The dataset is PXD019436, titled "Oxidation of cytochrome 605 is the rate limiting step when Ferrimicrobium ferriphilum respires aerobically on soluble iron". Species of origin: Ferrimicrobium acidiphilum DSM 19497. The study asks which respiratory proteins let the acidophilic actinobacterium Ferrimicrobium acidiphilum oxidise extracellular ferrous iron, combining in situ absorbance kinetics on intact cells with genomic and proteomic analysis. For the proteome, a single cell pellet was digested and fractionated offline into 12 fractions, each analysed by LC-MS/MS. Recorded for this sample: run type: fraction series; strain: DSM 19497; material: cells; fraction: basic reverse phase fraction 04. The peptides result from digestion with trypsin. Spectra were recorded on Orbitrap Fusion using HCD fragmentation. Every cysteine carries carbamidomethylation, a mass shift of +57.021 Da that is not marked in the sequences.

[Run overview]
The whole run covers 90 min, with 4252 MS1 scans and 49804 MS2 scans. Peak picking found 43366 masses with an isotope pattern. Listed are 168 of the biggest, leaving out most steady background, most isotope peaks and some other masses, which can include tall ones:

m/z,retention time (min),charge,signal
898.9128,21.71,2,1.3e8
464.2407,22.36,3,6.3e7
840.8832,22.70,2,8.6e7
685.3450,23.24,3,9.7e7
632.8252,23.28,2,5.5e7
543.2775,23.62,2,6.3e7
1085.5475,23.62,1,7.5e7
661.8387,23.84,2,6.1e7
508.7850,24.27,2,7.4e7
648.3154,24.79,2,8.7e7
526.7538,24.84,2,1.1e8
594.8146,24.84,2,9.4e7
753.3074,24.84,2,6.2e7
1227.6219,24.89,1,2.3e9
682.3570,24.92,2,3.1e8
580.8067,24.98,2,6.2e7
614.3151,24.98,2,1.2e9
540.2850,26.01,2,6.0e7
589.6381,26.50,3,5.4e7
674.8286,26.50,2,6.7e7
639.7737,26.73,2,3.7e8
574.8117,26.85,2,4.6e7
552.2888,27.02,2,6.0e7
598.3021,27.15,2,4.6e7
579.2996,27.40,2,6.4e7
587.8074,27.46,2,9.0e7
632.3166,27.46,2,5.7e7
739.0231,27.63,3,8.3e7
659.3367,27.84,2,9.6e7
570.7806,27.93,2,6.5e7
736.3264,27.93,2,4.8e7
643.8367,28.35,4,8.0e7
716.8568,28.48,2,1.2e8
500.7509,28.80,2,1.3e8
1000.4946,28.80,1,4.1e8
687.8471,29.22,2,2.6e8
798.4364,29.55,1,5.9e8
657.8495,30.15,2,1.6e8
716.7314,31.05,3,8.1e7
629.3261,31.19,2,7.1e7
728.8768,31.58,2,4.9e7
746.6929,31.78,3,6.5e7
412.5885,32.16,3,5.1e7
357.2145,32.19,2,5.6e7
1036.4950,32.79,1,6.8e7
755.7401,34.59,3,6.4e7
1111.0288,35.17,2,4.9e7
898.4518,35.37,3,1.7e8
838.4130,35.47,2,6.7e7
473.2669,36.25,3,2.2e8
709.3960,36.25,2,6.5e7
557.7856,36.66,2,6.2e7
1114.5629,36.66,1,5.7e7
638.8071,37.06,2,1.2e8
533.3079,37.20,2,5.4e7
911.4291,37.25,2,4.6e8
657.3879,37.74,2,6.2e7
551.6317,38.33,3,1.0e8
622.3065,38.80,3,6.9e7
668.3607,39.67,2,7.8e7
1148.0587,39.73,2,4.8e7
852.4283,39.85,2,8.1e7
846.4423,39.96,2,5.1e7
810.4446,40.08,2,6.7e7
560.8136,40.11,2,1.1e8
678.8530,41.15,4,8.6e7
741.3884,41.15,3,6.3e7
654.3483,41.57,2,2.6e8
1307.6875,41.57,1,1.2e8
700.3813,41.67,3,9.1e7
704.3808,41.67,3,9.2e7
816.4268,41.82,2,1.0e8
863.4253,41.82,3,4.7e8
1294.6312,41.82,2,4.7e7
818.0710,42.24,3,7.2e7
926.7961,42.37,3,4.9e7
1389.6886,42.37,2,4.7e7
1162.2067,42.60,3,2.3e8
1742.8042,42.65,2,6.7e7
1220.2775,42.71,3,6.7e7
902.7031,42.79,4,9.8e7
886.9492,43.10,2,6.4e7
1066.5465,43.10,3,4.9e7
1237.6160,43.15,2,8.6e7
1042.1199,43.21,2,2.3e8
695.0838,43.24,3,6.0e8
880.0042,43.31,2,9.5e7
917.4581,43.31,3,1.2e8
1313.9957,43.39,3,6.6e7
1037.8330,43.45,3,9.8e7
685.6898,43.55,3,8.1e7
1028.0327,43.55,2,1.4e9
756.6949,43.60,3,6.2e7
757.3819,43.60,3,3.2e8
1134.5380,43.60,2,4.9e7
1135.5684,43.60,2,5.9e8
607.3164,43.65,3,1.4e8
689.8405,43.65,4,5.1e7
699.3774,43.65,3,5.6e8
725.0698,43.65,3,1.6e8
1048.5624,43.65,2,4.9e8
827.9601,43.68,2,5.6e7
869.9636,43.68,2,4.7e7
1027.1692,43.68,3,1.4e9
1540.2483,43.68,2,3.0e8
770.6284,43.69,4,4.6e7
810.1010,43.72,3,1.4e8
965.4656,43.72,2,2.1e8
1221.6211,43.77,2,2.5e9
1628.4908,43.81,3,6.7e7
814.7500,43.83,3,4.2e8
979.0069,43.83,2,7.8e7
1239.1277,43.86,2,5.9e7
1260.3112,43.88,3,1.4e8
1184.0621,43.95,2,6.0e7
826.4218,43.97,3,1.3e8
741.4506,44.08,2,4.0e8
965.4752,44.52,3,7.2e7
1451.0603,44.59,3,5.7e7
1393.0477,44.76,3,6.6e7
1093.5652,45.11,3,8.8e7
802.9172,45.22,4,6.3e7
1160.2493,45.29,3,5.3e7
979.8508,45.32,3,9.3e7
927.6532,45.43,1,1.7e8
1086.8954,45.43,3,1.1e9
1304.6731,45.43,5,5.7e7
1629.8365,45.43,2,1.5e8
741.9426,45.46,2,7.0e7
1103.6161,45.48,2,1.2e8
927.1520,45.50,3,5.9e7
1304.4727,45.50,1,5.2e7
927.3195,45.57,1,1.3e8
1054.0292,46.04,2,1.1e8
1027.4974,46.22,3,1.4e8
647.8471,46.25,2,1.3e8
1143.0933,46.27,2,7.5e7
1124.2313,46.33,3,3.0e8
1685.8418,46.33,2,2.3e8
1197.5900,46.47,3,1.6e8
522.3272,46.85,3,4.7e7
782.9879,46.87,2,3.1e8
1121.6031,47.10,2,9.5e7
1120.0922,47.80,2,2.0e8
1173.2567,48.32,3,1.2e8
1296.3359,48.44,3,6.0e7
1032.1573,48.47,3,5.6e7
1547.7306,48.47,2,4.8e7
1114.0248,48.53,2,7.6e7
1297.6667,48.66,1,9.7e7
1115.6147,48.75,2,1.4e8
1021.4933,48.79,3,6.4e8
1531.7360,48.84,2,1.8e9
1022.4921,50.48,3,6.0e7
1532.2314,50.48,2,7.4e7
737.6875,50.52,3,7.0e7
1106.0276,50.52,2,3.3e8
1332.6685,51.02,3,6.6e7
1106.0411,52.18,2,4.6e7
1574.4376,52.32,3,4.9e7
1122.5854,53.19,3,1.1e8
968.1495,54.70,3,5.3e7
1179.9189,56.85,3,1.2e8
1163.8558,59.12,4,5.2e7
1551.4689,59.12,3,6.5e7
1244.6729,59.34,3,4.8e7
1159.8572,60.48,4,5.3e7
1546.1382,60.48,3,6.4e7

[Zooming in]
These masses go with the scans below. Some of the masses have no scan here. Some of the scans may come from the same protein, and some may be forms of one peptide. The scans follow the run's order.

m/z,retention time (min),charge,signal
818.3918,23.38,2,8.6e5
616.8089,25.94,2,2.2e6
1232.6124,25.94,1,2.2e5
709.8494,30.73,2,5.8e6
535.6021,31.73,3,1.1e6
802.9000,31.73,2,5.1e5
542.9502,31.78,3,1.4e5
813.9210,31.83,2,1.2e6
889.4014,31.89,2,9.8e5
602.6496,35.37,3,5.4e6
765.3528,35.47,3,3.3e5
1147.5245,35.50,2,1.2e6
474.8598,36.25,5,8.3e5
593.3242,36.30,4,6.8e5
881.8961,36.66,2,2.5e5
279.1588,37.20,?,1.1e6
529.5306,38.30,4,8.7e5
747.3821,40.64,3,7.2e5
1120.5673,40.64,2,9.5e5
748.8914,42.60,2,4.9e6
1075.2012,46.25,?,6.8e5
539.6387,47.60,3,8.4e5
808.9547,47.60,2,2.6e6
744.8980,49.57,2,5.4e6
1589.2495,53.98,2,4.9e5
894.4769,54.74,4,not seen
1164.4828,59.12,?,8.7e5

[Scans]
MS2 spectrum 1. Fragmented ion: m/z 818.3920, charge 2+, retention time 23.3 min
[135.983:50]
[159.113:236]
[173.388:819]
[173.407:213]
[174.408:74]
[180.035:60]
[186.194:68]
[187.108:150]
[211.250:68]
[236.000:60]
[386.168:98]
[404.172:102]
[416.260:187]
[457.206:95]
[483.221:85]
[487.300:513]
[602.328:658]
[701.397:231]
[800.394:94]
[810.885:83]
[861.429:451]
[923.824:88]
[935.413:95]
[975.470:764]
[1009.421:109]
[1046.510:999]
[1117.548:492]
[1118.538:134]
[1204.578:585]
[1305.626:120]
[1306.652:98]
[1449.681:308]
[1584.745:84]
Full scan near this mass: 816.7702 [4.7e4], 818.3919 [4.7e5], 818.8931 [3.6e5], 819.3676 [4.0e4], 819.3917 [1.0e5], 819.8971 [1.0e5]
Peak labels:
a2	159.11
b2	187.11
y3	416.26
y4	487.30
y5	602.33
y6	701.40
y7	861.43
y8	975.47
y9	1046.51
y10	1117.55
y11	1204.58
y12	1305.63
y14	1449.68
Proposed sequence: SVSGTSAANCVN[+0.9840]ALQR - secure, 98%

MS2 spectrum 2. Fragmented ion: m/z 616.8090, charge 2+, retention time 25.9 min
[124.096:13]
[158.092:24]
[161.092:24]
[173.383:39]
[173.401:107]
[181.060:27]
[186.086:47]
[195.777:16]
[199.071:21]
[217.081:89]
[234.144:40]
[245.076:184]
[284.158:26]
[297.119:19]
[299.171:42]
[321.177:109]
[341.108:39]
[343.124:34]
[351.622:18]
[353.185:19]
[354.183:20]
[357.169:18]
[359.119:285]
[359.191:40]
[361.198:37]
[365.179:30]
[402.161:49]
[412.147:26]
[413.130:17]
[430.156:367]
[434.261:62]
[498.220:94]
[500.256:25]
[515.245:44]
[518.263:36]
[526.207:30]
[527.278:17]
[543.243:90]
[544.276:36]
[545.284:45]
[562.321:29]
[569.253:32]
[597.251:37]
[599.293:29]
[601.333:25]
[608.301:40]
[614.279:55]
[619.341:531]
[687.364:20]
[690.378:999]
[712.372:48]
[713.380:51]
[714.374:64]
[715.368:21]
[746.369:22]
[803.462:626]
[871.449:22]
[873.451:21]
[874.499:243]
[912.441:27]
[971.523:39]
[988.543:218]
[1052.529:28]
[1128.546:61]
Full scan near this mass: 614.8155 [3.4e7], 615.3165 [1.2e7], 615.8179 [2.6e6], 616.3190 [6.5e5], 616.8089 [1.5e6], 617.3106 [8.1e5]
Peak labels:
internal NA-CO	158.09
internal NA	186.09
a2	217.08
y2	234.14
b2	245.08
internal NAL	299.17
y3	321.18
b3-H2O	341.11
b3	359.12
a4	402.16
b4-H2O	412.15
b4-NH3	413.13
b4	430.16
y4	434.26
a5	515.25
b5	543.24
y5	562.32
b6-NH3	597.25
y6-H2O	601.33
p-NH3++	608.30
b6	614.28
y6	619.34
y7	690.38
y8	803.46
y9	874.50
b9	912.44
y10-NH3	971.52
y10	988.54
Proposed sequence: DENALAGQLSSK - secure, 99%

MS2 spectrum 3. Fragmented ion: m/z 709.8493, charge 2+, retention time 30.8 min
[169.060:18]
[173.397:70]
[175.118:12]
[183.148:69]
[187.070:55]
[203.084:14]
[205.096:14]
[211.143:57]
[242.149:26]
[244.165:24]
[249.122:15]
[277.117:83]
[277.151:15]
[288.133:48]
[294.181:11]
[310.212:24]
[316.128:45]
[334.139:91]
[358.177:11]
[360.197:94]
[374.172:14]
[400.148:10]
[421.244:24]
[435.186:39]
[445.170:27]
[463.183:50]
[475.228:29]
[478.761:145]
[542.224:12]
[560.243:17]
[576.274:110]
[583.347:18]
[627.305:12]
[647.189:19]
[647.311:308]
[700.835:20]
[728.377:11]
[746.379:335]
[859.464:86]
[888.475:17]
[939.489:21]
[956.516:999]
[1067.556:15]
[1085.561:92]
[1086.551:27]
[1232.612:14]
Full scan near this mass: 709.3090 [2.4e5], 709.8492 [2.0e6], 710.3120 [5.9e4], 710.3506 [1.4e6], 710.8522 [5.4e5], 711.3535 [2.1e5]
Peak labels:
b2-H2O	169.06
y1	175.12
internal PI-CO	183.15
b2	187.07
internal GF	205.10
internal PI	211.14
internal FE-CO	249.12
internal FE	277.12
internal PIV	310.21
b3-H2O	316.13
b3	334.14
y3	360.20
internal FEP	374.17
a4	435.19
b4-H2O	445.17
b4	463.18
y4	475.23
y9++	478.76
b5-H2O	542.22
b5	560.24
y5	576.27
y6	647.31
p-H2O++	700.84
y7-H2O	728.38
y7	746.38
y8	859.46
y9-NH3	939.49
y9	956.52
y10-H2O	1067.56
y10	1085.56
y11	1232.61
Proposed sequence: EGFEPIVATDGQR - secure, 99%

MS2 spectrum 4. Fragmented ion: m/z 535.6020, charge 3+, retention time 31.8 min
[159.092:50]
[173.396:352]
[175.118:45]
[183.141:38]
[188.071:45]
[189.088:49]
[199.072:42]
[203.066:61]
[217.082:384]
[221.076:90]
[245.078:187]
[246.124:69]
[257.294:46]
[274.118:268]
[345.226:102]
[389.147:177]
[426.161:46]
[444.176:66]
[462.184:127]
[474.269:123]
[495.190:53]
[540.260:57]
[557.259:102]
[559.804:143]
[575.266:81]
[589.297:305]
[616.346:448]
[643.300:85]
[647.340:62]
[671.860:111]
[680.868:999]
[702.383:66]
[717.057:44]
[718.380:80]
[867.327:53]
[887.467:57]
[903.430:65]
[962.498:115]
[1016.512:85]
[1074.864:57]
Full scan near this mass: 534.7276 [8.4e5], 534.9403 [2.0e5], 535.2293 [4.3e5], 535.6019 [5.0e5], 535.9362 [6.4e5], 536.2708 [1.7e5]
Peak labels:
y1	175.12
a2	217.08
b2	245.08
y3	345.23
y4	474.27
y9++	559.80
y5	589.30
y10++	616.35
y11-H2O++	671.86
y11++	680.87
y6	702.38
b7	903.43
y8	962.50
b8	1016.51
Proposed sequence: DEELRPYLDQ[+0.9840]AVR - secure, 99%

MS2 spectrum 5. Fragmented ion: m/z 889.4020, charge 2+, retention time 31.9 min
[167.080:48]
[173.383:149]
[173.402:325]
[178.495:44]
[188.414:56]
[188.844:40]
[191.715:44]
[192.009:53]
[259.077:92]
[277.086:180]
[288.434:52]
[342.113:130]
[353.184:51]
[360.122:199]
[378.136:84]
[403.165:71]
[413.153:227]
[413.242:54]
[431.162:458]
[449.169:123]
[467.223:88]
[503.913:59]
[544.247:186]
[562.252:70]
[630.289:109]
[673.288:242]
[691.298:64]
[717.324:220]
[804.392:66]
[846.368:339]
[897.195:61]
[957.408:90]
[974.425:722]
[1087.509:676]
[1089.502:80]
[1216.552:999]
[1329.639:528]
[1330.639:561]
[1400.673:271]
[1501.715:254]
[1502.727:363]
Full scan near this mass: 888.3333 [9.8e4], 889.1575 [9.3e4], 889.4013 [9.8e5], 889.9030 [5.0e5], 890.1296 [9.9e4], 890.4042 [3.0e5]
Peak labels:
b2-H2O	259.08
b2	277.09
b3-H2O	360.12
b3	378.14
b4-H2O	431.16
b4	449.17
y3	467.22
b5	562.25
y4	630.29
b6-H2O	673.29
b6	691.30
y5	717.32
b7	804.39
y6	846.37
y7-NH3	957.41
y7	974.43
y8	1087.51
y9	1216.55
y10	1329.64
y10 13C	1330.64
y11	1400.67
y12	1501.72
y12 13C	1502.73
Proposed sequence: EM[+15.9949]TALEIQESYYER - secure, 99%

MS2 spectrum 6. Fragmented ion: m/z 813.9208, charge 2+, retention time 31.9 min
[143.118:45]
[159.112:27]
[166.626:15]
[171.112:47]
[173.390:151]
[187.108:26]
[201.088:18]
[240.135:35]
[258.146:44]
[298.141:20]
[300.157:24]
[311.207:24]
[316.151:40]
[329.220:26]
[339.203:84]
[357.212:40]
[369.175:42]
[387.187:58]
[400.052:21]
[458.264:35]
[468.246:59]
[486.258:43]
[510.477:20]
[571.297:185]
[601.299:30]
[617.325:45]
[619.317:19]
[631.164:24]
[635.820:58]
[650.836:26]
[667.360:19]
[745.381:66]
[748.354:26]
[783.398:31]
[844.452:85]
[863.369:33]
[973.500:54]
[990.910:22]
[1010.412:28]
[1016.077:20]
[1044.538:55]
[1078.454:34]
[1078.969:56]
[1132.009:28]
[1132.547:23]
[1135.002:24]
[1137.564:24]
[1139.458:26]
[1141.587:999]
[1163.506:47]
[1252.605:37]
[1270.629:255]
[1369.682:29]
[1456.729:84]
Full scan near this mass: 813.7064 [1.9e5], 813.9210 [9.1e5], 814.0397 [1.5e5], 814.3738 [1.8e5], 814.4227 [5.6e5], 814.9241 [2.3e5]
Peak labels:
a2	143.12
internal VS-CO	159.11
b2	171.11
internal VS	187.11
internal AE	201.09
b3-H2O	240.14
b3	258.15
internal EPA	298.14
internal AEV	300.16
internal SVE	316.15
a4	329.22
b4-H2O	339.20
b4	357.21
a5	458.26
b5-H2O	468.25
b5	486.26
y10++	571.30
y5	617.33
y11++	635.82
y6	745.38
b8	783.40
y7	844.45
y8	973.50
y9	1044.54
y10	1141.59
y11-H2O	1252.61
y11	1270.63
y12	1369.68
y13	1456.73
Proposed sequence: AVSVEPAEVQAEIER - secure, 99%

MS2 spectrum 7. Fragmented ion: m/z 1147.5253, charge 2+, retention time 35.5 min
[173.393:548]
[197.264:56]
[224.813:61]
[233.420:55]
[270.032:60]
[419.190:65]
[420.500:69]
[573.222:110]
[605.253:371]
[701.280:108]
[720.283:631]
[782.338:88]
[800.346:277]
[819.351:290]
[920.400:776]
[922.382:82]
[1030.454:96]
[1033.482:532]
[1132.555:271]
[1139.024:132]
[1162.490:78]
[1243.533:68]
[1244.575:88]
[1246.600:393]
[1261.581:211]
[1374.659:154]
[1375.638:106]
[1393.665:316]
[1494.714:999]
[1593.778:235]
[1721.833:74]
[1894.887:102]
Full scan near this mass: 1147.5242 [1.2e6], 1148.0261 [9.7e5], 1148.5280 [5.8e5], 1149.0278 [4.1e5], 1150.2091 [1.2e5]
Peak labels:
y3	419.19
b6	573.22
y5	605.25
b7	701.28
y6	720.28
b8-H2O	782.34
b8	800.35
y7	819.35
y8	920.40
b10-H2O	1030.45
y9	1033.48
y10	1132.56
p-NH3++	1139.02
b11	1162.49
y11	1246.60
b12	1261.58
b13	1374.66
y12-H2O	1375.64
y12	1393.67
y13	1494.71
y14	1593.78
y15	1721.83
Proposed sequence: AAEEGDQVTFNVITVDGERED - secure, 99%

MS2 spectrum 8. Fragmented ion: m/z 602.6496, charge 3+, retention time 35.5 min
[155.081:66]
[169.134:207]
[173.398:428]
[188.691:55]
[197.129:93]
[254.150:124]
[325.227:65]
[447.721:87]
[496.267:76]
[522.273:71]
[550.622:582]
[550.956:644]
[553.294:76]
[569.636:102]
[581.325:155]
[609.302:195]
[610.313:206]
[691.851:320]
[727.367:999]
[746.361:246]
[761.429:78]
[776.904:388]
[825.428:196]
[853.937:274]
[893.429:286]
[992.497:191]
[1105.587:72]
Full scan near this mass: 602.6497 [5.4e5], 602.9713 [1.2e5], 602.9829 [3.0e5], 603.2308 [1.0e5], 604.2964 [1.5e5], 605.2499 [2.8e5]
Peak labels:
internal GP	155.08
internal PV-CO	169.13
internal PV	197.13
b3	254.15
y4	522.27
y14+++	550.62
y14+++ 13C	550.96
y9++	553.29
y5	609.30
y10++	610.31
y11++	691.85
y12++	727.37
y6	746.36
y13++	776.90
y14++	825.43
y15++	853.94
y7	893.43
y8	992.50
y9	1105.59
Proposed sequence: VGPVAYNLVFHSSPYR - secure, 99%

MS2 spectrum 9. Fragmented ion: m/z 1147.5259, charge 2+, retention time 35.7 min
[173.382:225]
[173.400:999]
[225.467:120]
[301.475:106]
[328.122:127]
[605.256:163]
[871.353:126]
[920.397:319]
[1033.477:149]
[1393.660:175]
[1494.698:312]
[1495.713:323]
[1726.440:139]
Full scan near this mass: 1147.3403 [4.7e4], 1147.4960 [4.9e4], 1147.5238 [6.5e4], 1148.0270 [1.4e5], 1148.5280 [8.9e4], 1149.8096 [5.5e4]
Same precursor as scan 7 and at about the same time. Shared peaks include scan 7's y5, y8, y9, y12 and y13.
Peak labels:
y5	605.26
y8	920.40
y9	1033.48
y12	1393.66
y13	1494.70
y13 13C	1495.71
Proposed sequence: AAEEGDQVTFNVITVDGERED - probable, 90%

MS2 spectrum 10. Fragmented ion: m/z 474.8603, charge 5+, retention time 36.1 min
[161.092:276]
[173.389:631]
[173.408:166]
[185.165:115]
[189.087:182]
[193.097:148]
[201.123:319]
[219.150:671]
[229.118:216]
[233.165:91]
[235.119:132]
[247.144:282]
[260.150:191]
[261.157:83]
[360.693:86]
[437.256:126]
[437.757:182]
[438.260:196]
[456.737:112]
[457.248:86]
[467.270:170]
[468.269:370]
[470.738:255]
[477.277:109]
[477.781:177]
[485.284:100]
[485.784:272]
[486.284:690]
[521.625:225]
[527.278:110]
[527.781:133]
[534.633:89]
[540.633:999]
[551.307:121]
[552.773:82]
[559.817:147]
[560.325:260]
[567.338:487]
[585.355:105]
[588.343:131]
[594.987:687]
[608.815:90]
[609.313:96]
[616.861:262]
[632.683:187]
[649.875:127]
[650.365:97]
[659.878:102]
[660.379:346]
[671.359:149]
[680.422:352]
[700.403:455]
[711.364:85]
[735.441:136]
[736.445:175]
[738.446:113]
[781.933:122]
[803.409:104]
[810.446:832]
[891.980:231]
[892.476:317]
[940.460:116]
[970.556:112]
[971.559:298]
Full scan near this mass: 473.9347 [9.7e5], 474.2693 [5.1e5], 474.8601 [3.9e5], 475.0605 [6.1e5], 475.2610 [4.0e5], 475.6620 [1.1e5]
Peak labels:
internal LD-CO	201.12
a2	219.15
internal LD	229.12
b2	247.14
b4-H2O	457.25
y12+++	467.27
y4	468.27
y13+++	521.63
y14+++	540.63
y5	567.34
y10++	585.36
b5	588.34
y15+++	594.99
y16+++	632.68
y11++	649.88
y6	680.42
y12++	700.40
y13++	781.93
y14++	810.45
y15++	891.98
y15++ 13C	892.48
Proposed sequence: FVLDLYGYTERPVHLVGHVR - secure, 99%

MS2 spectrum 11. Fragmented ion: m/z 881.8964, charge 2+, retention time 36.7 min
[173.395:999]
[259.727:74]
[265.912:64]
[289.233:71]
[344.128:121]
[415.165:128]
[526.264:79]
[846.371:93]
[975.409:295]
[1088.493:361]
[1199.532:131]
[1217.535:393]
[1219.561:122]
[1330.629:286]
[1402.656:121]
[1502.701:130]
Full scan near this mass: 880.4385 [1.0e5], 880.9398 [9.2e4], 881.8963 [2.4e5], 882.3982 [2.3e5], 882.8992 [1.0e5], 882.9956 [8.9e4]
Peak labels:
b3-H2O	344.13
b4-H2O	415.17
y6	846.37
y7	975.41
y8	1088.49
y9-H2O	1199.53
y9	1217.54
y10	1330.63
y12	1502.70
Proposed sequence: EMTALEIQ[+0.9840]ESYYER - probable, 90%

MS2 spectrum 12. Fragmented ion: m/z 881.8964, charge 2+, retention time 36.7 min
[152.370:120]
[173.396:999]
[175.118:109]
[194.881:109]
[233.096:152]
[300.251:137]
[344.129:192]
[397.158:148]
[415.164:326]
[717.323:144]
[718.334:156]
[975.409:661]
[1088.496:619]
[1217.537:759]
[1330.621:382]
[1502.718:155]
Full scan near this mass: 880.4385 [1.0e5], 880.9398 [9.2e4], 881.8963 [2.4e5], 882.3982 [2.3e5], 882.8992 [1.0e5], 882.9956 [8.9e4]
Same precursor as scan 11 and at about the same time. The peaks in common include scan 11's y7, y8, y9, y10 and y12.
Peak labels:
y1	175.12
a2	233.10
b3-H2O	344.13
b4-H2O	415.16
y5	717.32
y7	975.41
y8	1088.50
y9	1217.54
y10	1330.62
y12	1502.72
Proposed sequence: EMTALEIQ[+0.9840]ESYYER - probable, 95%

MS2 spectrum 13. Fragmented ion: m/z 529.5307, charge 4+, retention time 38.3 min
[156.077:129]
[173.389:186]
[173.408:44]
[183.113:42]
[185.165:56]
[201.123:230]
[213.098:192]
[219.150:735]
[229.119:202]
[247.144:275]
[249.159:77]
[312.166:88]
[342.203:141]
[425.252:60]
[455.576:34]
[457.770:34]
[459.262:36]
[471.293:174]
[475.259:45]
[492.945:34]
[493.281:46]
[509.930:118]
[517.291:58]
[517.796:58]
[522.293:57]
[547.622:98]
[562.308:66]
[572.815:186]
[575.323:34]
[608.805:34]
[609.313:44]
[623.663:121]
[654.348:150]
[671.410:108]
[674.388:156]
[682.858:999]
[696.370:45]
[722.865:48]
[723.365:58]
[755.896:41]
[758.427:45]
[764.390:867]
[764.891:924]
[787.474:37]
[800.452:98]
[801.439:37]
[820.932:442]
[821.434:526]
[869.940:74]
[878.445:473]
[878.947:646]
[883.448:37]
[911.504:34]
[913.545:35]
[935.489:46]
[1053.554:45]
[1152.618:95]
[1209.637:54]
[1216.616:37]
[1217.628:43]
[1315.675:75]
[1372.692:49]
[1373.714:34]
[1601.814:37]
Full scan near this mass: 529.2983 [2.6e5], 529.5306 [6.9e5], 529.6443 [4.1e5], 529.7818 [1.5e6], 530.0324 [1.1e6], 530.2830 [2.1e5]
Compared with scan 10, the neutral mass is about 255.17 Da lighter. Shared peaks include that scan's b2. Moved by the same mass, divided by the ion's charge: scan 10's y4 to 213.10 (y2 here), y5 to 312.17 (y3 here), y6 to 425.25 (y4 here), y10++ to 457.77 (y8++ here), y11++ to 522.29 (y9++ here).
Peak labels:
y1	156.08
internal LD-CO	201.12
y2	213.10
a2	219.15
internal LD	229.12
b2	247.14
y3	312.17
internal LDL	342.20
y4	425.25
y12+++	455.58
y8++	457.77
b4	475.26
y13+++	509.93
y9++	522.29
y14+++	547.62
y5	562.31
y10++	572.82
y16+++	623.66
y11++	654.35
y12++	682.86
y7	758.43
y13++	764.39
y13++ 13C	764.89
y14++	820.93
y14++ 13C	821.43
y15-NH3++	869.94
y15++	878.45
y15++ 13C	878.95
Proposed sequence: FVLDLYGYTERPVHLVGH - secure, 99%

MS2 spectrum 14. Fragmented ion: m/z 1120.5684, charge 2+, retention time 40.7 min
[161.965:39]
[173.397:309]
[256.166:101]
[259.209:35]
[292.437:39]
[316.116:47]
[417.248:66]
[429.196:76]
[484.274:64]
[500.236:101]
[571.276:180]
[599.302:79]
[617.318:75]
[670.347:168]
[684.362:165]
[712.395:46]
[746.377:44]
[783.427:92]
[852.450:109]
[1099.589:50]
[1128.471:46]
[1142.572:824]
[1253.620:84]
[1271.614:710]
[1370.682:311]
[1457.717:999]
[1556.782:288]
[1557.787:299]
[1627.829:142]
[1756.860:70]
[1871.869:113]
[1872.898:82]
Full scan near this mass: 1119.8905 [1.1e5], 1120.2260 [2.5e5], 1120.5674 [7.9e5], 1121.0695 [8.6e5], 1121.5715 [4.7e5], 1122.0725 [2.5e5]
Peak labels:
b3	256.17
internal DEA	316.12
y3	417.25
internal AIDE	429.20
b5	484.27
y5	617.32
b7	684.36
y6	746.38
b8	783.43
b9-H2O	852.45
y10	1142.57
y11-H2O	1253.62
y11	1271.61
y12	1370.68
y13	1457.72
y14	1556.78
y14 13C	1557.79
y15	1627.83
y16	1756.86
y17	1871.87
Proposed sequence: AIAIDEAVSVEPAEVQ[+0.9840]AEIER - secure, 98%

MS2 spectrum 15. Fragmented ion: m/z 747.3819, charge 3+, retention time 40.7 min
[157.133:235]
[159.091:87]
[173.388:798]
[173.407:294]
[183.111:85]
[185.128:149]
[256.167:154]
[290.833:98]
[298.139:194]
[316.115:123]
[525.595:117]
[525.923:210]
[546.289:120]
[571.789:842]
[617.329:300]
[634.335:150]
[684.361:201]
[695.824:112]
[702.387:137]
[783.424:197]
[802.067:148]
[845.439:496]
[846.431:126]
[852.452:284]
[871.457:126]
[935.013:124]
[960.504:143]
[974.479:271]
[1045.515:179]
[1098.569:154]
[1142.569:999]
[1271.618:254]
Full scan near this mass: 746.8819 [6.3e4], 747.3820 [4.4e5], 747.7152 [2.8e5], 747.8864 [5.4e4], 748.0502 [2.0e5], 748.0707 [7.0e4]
Same neutral mass as scan 14, in a different charge state and at about the same time. Shared peaks include that scan's b3, b7, b8, y5, y10 and y11.
Peak labels:
a2	157.13
b2	185.13
b3	256.17
internal EPA	298.14
internal DEA	316.12
y4	546.29
y10++	571.79
y5	617.33
b7	684.36
b8	783.42
y7	845.44
b9-H2O	852.45
y8	974.48
y9	1045.52
b11	1098.57
y10	1142.57
y11	1271.62
Proposed sequence: AIAIDEAVSVEPAEVQ[+0.9840]AEIER - secure, 98%

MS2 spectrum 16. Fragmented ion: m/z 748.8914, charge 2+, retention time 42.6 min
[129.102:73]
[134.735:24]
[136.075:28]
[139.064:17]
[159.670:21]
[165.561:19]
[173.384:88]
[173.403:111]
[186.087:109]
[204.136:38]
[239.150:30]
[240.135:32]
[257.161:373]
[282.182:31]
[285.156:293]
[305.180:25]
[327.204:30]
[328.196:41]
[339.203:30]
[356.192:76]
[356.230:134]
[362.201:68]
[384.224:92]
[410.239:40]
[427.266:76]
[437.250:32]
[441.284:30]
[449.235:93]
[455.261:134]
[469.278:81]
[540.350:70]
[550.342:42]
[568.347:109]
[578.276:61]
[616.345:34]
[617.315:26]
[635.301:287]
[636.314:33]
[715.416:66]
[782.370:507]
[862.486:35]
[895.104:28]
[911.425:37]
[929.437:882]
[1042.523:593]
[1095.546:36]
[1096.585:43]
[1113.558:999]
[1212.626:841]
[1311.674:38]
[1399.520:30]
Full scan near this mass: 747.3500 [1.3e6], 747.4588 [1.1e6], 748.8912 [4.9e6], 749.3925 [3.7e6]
Peak labels:
y1-H2O	129.10
b3	186.09
y2	204.14
a4	257.16
b4	285.16
y3	305.18
internal AGVV	327.20
a5	356.23
y4	362.20
b5	384.22
a6	427.27
b6-H2O	437.25
y5	449.24
b6	455.26
a7	540.35
b7-H2O	550.34
b7	568.35
y6	578.28
y7	635.30
b8	715.42
y8	782.37
b9	862.49
y9-H2O	911.43
y9	929.44
y10	1042.52
y11-H2O	1095.55
y11	1113.56
y12	1212.63
Proposed sequence: GAGVVALFFGESGTGK - secure, 99%

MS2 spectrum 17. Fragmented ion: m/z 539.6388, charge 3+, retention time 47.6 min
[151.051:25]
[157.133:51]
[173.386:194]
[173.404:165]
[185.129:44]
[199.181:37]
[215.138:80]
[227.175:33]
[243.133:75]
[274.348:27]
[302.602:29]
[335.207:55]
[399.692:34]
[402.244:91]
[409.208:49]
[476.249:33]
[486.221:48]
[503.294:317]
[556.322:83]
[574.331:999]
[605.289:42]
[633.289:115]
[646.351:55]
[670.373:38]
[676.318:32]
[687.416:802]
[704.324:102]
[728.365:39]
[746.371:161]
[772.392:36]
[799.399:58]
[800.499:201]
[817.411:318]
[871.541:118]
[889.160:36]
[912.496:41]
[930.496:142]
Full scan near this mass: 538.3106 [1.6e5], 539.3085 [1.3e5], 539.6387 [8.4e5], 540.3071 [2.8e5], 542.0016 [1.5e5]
Peak labels:
internal LA-CO	157.13
internal LA	185.13
internal IL-CO	199.18
a2	215.14
internal IL	227.18
b2	243.13
y6-H2O++	335.21
y3	402.24
y4	503.29
y5-H2O	556.32
y5	574.33
a6	605.29
b6	633.29
y6	687.42
b7-H2O	728.37
b7	746.37
b8-H2O	799.40
y7	800.50
b8	817.41
y8	871.54
b9	930.50
Proposed sequence: IEAFDGLAILATNLR - secure, 99%

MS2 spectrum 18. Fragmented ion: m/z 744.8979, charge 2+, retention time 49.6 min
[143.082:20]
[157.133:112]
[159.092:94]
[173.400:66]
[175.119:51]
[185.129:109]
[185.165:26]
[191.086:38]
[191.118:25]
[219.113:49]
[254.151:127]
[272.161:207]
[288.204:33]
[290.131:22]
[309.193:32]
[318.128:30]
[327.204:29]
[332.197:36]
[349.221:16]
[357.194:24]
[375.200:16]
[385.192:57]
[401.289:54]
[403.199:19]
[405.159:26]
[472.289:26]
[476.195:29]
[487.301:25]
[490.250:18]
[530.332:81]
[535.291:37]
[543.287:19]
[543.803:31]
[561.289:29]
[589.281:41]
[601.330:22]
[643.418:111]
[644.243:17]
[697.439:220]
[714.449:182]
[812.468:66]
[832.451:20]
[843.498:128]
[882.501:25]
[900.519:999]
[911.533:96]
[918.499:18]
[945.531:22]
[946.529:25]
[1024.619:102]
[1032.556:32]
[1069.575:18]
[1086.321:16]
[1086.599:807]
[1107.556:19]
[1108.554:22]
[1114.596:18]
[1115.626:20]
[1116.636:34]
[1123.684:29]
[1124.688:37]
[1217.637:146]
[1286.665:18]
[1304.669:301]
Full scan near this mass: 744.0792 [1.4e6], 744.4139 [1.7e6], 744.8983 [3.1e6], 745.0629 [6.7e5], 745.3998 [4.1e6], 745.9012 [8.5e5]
Peak labels:
a2	157.13
imm. W	159.09
y1	175.12
b2	185.13
b3-H2O	254.15
b3	272.16
y2	288.20
internal MW-CO	290.13
internal MW	318.13
y6-NH3++	349.22
b4-H2O	385.19
y3	401.29
b4	403.20
internal SMW	405.16
y4	530.33
y9-NH3++	535.29
y9++	543.80
a5	561.29
b5	589.28
y5	643.42
y6	714.45
y7	843.50
y8-H2O	882.50
y8	900.52
y9-NH3	1069.58
y9	1086.60
y10	1217.64
y11-H2O	1286.67
y11	1304.67
Proposed sequence: ALSMWGEALELLR - secure, 99%
Looks chimeric with: FAIVASEFNQVIVDPLLAGAR (3+), giving b2 219.11, b3 332.20, y5 487.30, y7 697.44, y8 812.47, y9 911.53, y10 1024.62, b10 1107.56, y11 1123.68

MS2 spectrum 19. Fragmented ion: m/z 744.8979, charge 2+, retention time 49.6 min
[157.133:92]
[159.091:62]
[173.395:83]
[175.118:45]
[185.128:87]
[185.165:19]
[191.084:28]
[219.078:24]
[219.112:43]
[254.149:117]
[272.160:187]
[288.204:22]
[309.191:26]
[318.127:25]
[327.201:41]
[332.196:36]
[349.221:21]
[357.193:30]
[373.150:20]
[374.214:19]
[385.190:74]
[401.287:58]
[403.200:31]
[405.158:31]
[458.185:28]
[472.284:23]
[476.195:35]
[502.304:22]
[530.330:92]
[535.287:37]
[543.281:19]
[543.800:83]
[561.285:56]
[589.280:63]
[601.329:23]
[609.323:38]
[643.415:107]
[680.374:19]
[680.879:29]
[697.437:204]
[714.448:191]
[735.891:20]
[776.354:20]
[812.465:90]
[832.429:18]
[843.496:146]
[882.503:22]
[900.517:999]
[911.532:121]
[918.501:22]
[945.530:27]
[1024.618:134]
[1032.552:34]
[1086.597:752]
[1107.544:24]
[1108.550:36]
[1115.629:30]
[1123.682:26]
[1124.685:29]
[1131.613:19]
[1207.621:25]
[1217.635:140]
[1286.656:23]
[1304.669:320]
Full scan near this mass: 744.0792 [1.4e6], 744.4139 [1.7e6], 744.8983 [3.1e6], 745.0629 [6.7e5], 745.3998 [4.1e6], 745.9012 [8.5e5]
The same precursor as scan 18 and at about the same time. Recurring here: scan 18's y5, y6, y7, y8, y9, y9++, y10 and y11.
Peak labels:
a2	157.13
imm. W	159.09
y1	175.12
b2	185.13
internal SM-CO	191.08
internal SM	219.08
b3-H2O	254.15
b3	272.16
y2	288.20
internal MW	318.13
y6-NH3++	349.22
internal WGE	373.15
b4-H2O	385.19
y3	401.29
b4	403.20
internal SMW	405.16
y4	530.33
y9-NH3++	535.29
y9++	543.80
a5	561.29
b5	589.28
y10++	609.32
y5	643.42
y6	714.45
p-H2O++	735.89
y7	843.50
y8-H2O	882.50
y8	900.52
y9	1086.60
y10	1217.64
y11-H2O	1286.66
y11	1304.67
Proposed sequence: ALSMWGEALELLR - secure, 99%
Looks chimeric with: FAIVASEFNQVIVDPLLAGAR (3+), giving b2 219.11, b3 332.20, y4 374.21, b5 502.30, y7 697.44, y8 812.47, y9 911.53, y10 1024.62, b10 1107.54, y11 1123.68

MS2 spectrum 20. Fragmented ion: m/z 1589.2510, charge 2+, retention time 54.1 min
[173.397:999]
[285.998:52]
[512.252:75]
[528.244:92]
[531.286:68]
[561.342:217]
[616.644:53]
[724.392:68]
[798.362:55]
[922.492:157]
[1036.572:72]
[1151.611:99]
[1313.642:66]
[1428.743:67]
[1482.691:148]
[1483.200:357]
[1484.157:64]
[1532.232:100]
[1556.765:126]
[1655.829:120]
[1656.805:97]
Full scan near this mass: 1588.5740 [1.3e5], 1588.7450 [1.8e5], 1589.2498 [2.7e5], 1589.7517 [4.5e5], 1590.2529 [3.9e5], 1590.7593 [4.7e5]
Peak labels: none made
Proposed sequence: no reliable match

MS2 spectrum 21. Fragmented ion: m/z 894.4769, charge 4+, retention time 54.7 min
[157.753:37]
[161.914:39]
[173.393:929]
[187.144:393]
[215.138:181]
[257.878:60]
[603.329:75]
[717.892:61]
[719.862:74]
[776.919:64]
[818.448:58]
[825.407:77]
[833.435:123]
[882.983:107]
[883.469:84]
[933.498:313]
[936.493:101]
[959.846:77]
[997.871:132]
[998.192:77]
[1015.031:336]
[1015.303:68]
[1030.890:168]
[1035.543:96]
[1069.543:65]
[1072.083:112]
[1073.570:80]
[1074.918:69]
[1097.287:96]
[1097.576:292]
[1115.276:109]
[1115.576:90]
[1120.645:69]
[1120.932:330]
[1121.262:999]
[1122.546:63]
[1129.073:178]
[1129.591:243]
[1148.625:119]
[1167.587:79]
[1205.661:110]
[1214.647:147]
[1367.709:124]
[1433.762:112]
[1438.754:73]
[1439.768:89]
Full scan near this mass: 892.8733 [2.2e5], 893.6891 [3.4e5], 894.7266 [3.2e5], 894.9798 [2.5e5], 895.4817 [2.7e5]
Peak labels:
a2	187.14
b2	215.14
b12++	603.33
y13++	719.86
y7	825.41
y15++	833.44
y16++	882.98
y17++	933.50
y26+++	959.85
y18++	1015.03
b10	1035.54
y29+++	1073.57
a11	1120.65
y31+++	1120.93
y31+++ 13C	1121.26
y20++	1129.07
b11	1148.63
y10	1167.59
b12	1205.66
y12	1367.71
b14	1433.76
y13	1438.75
y13 13C	1439.77
Proposed sequence: TLAAEVIAHELGLDLYTVNLATVVDKYVGETEK - secure, 99%

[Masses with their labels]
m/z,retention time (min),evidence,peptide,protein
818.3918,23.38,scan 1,SVSGTSAANCVN[+0.9840]ALQR,Lipoprotein (A0A0D8FYD6)
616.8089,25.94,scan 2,DENALAGQLSSK,tig
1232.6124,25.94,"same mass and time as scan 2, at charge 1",DENALAGQLSSK,tig
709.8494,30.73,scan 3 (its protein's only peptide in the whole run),EGFEPIVATDGQR,regX32 (rests on one peptide)
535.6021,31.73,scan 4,DEELRPYLDQ[+0.9840]AVR,tig
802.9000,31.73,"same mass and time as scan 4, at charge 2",DEELRPYLDQ[+0.9840]AVR,tig
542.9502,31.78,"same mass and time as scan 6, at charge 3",AVSVEPAEVQAEIER,tig
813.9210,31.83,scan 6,AVSVEPAEVQAEIER,tig
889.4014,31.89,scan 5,EM[+15.9949]TALEIQESYYER,pafA
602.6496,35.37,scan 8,VGPVAYNLVFHSSPYR,galT
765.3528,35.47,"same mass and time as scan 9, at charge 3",AAEEGDQVTFNVITVDGERED,tig
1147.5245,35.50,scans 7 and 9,AAEEGDQVTFNVITVDGERED,tig
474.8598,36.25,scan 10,FVLDLYGYTERPVHLVGHVR,Lipoprotein (A0A0D8FYD6)
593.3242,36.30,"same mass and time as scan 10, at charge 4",FVLDLYGYTERPVHLVGHVR,Lipoprotein (A0A0D8FYD6)
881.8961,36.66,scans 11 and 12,EMTALEIQ[+0.9840]ESYYER,pafA
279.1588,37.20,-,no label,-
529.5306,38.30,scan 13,FVLDLYGYTERPVHLVGH,Lipoprotein (A0A0D8FYD6)
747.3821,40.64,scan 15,AIAIDEAVSVEPAEVQ[+0.9840]AEIER,tig
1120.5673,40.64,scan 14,AIAIDEAVSVEPAEVQ[+0.9840]AEIER,tig
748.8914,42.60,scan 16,GAGVVALFFGESGTGK,ftsH2
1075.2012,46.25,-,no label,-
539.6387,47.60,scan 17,IEAFDGLAILATNLR,ftsH2
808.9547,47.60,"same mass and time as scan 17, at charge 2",IEAFDGLAILATNLR,ftsH2
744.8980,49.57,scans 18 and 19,ALSMWGEALELLR,pafA
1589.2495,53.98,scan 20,no label,-
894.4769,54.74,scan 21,TLAAEVIAHELGLDLYTVNLATVVDKYVGETEK,ftsH2
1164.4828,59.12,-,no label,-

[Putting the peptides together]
- Scans 1, 10 and 13: 3 peptides of Lipoprotein (FEAC_01830, A0A0D8FYD6). These scans cover residues 28-43 and 94-113 of its 125 residues.
- Scans 2, 4, 6, 7, 9, 14 and 15: 5 peptides of Trigger factor (tig, A0A0D8FY46). These scans cover residues 22-34, 159-179, 340-351 and 364-384 of its 460 residues.
- Scans 5, 11, 12, 18 and 19: 2 peptides of Pup--protein ligase (pafA, A0A0D8FXC5). These scans cover residues 278-291 and 308-320 of its 457 residues.
- Scans 16, 17 and 21: 3 peptides of ATP-dependent zinc metalloprotease FtsH (ftsH2, A0A0D8FQF6). These scans cover residues 473-521 and 571-585 of its 699 residues.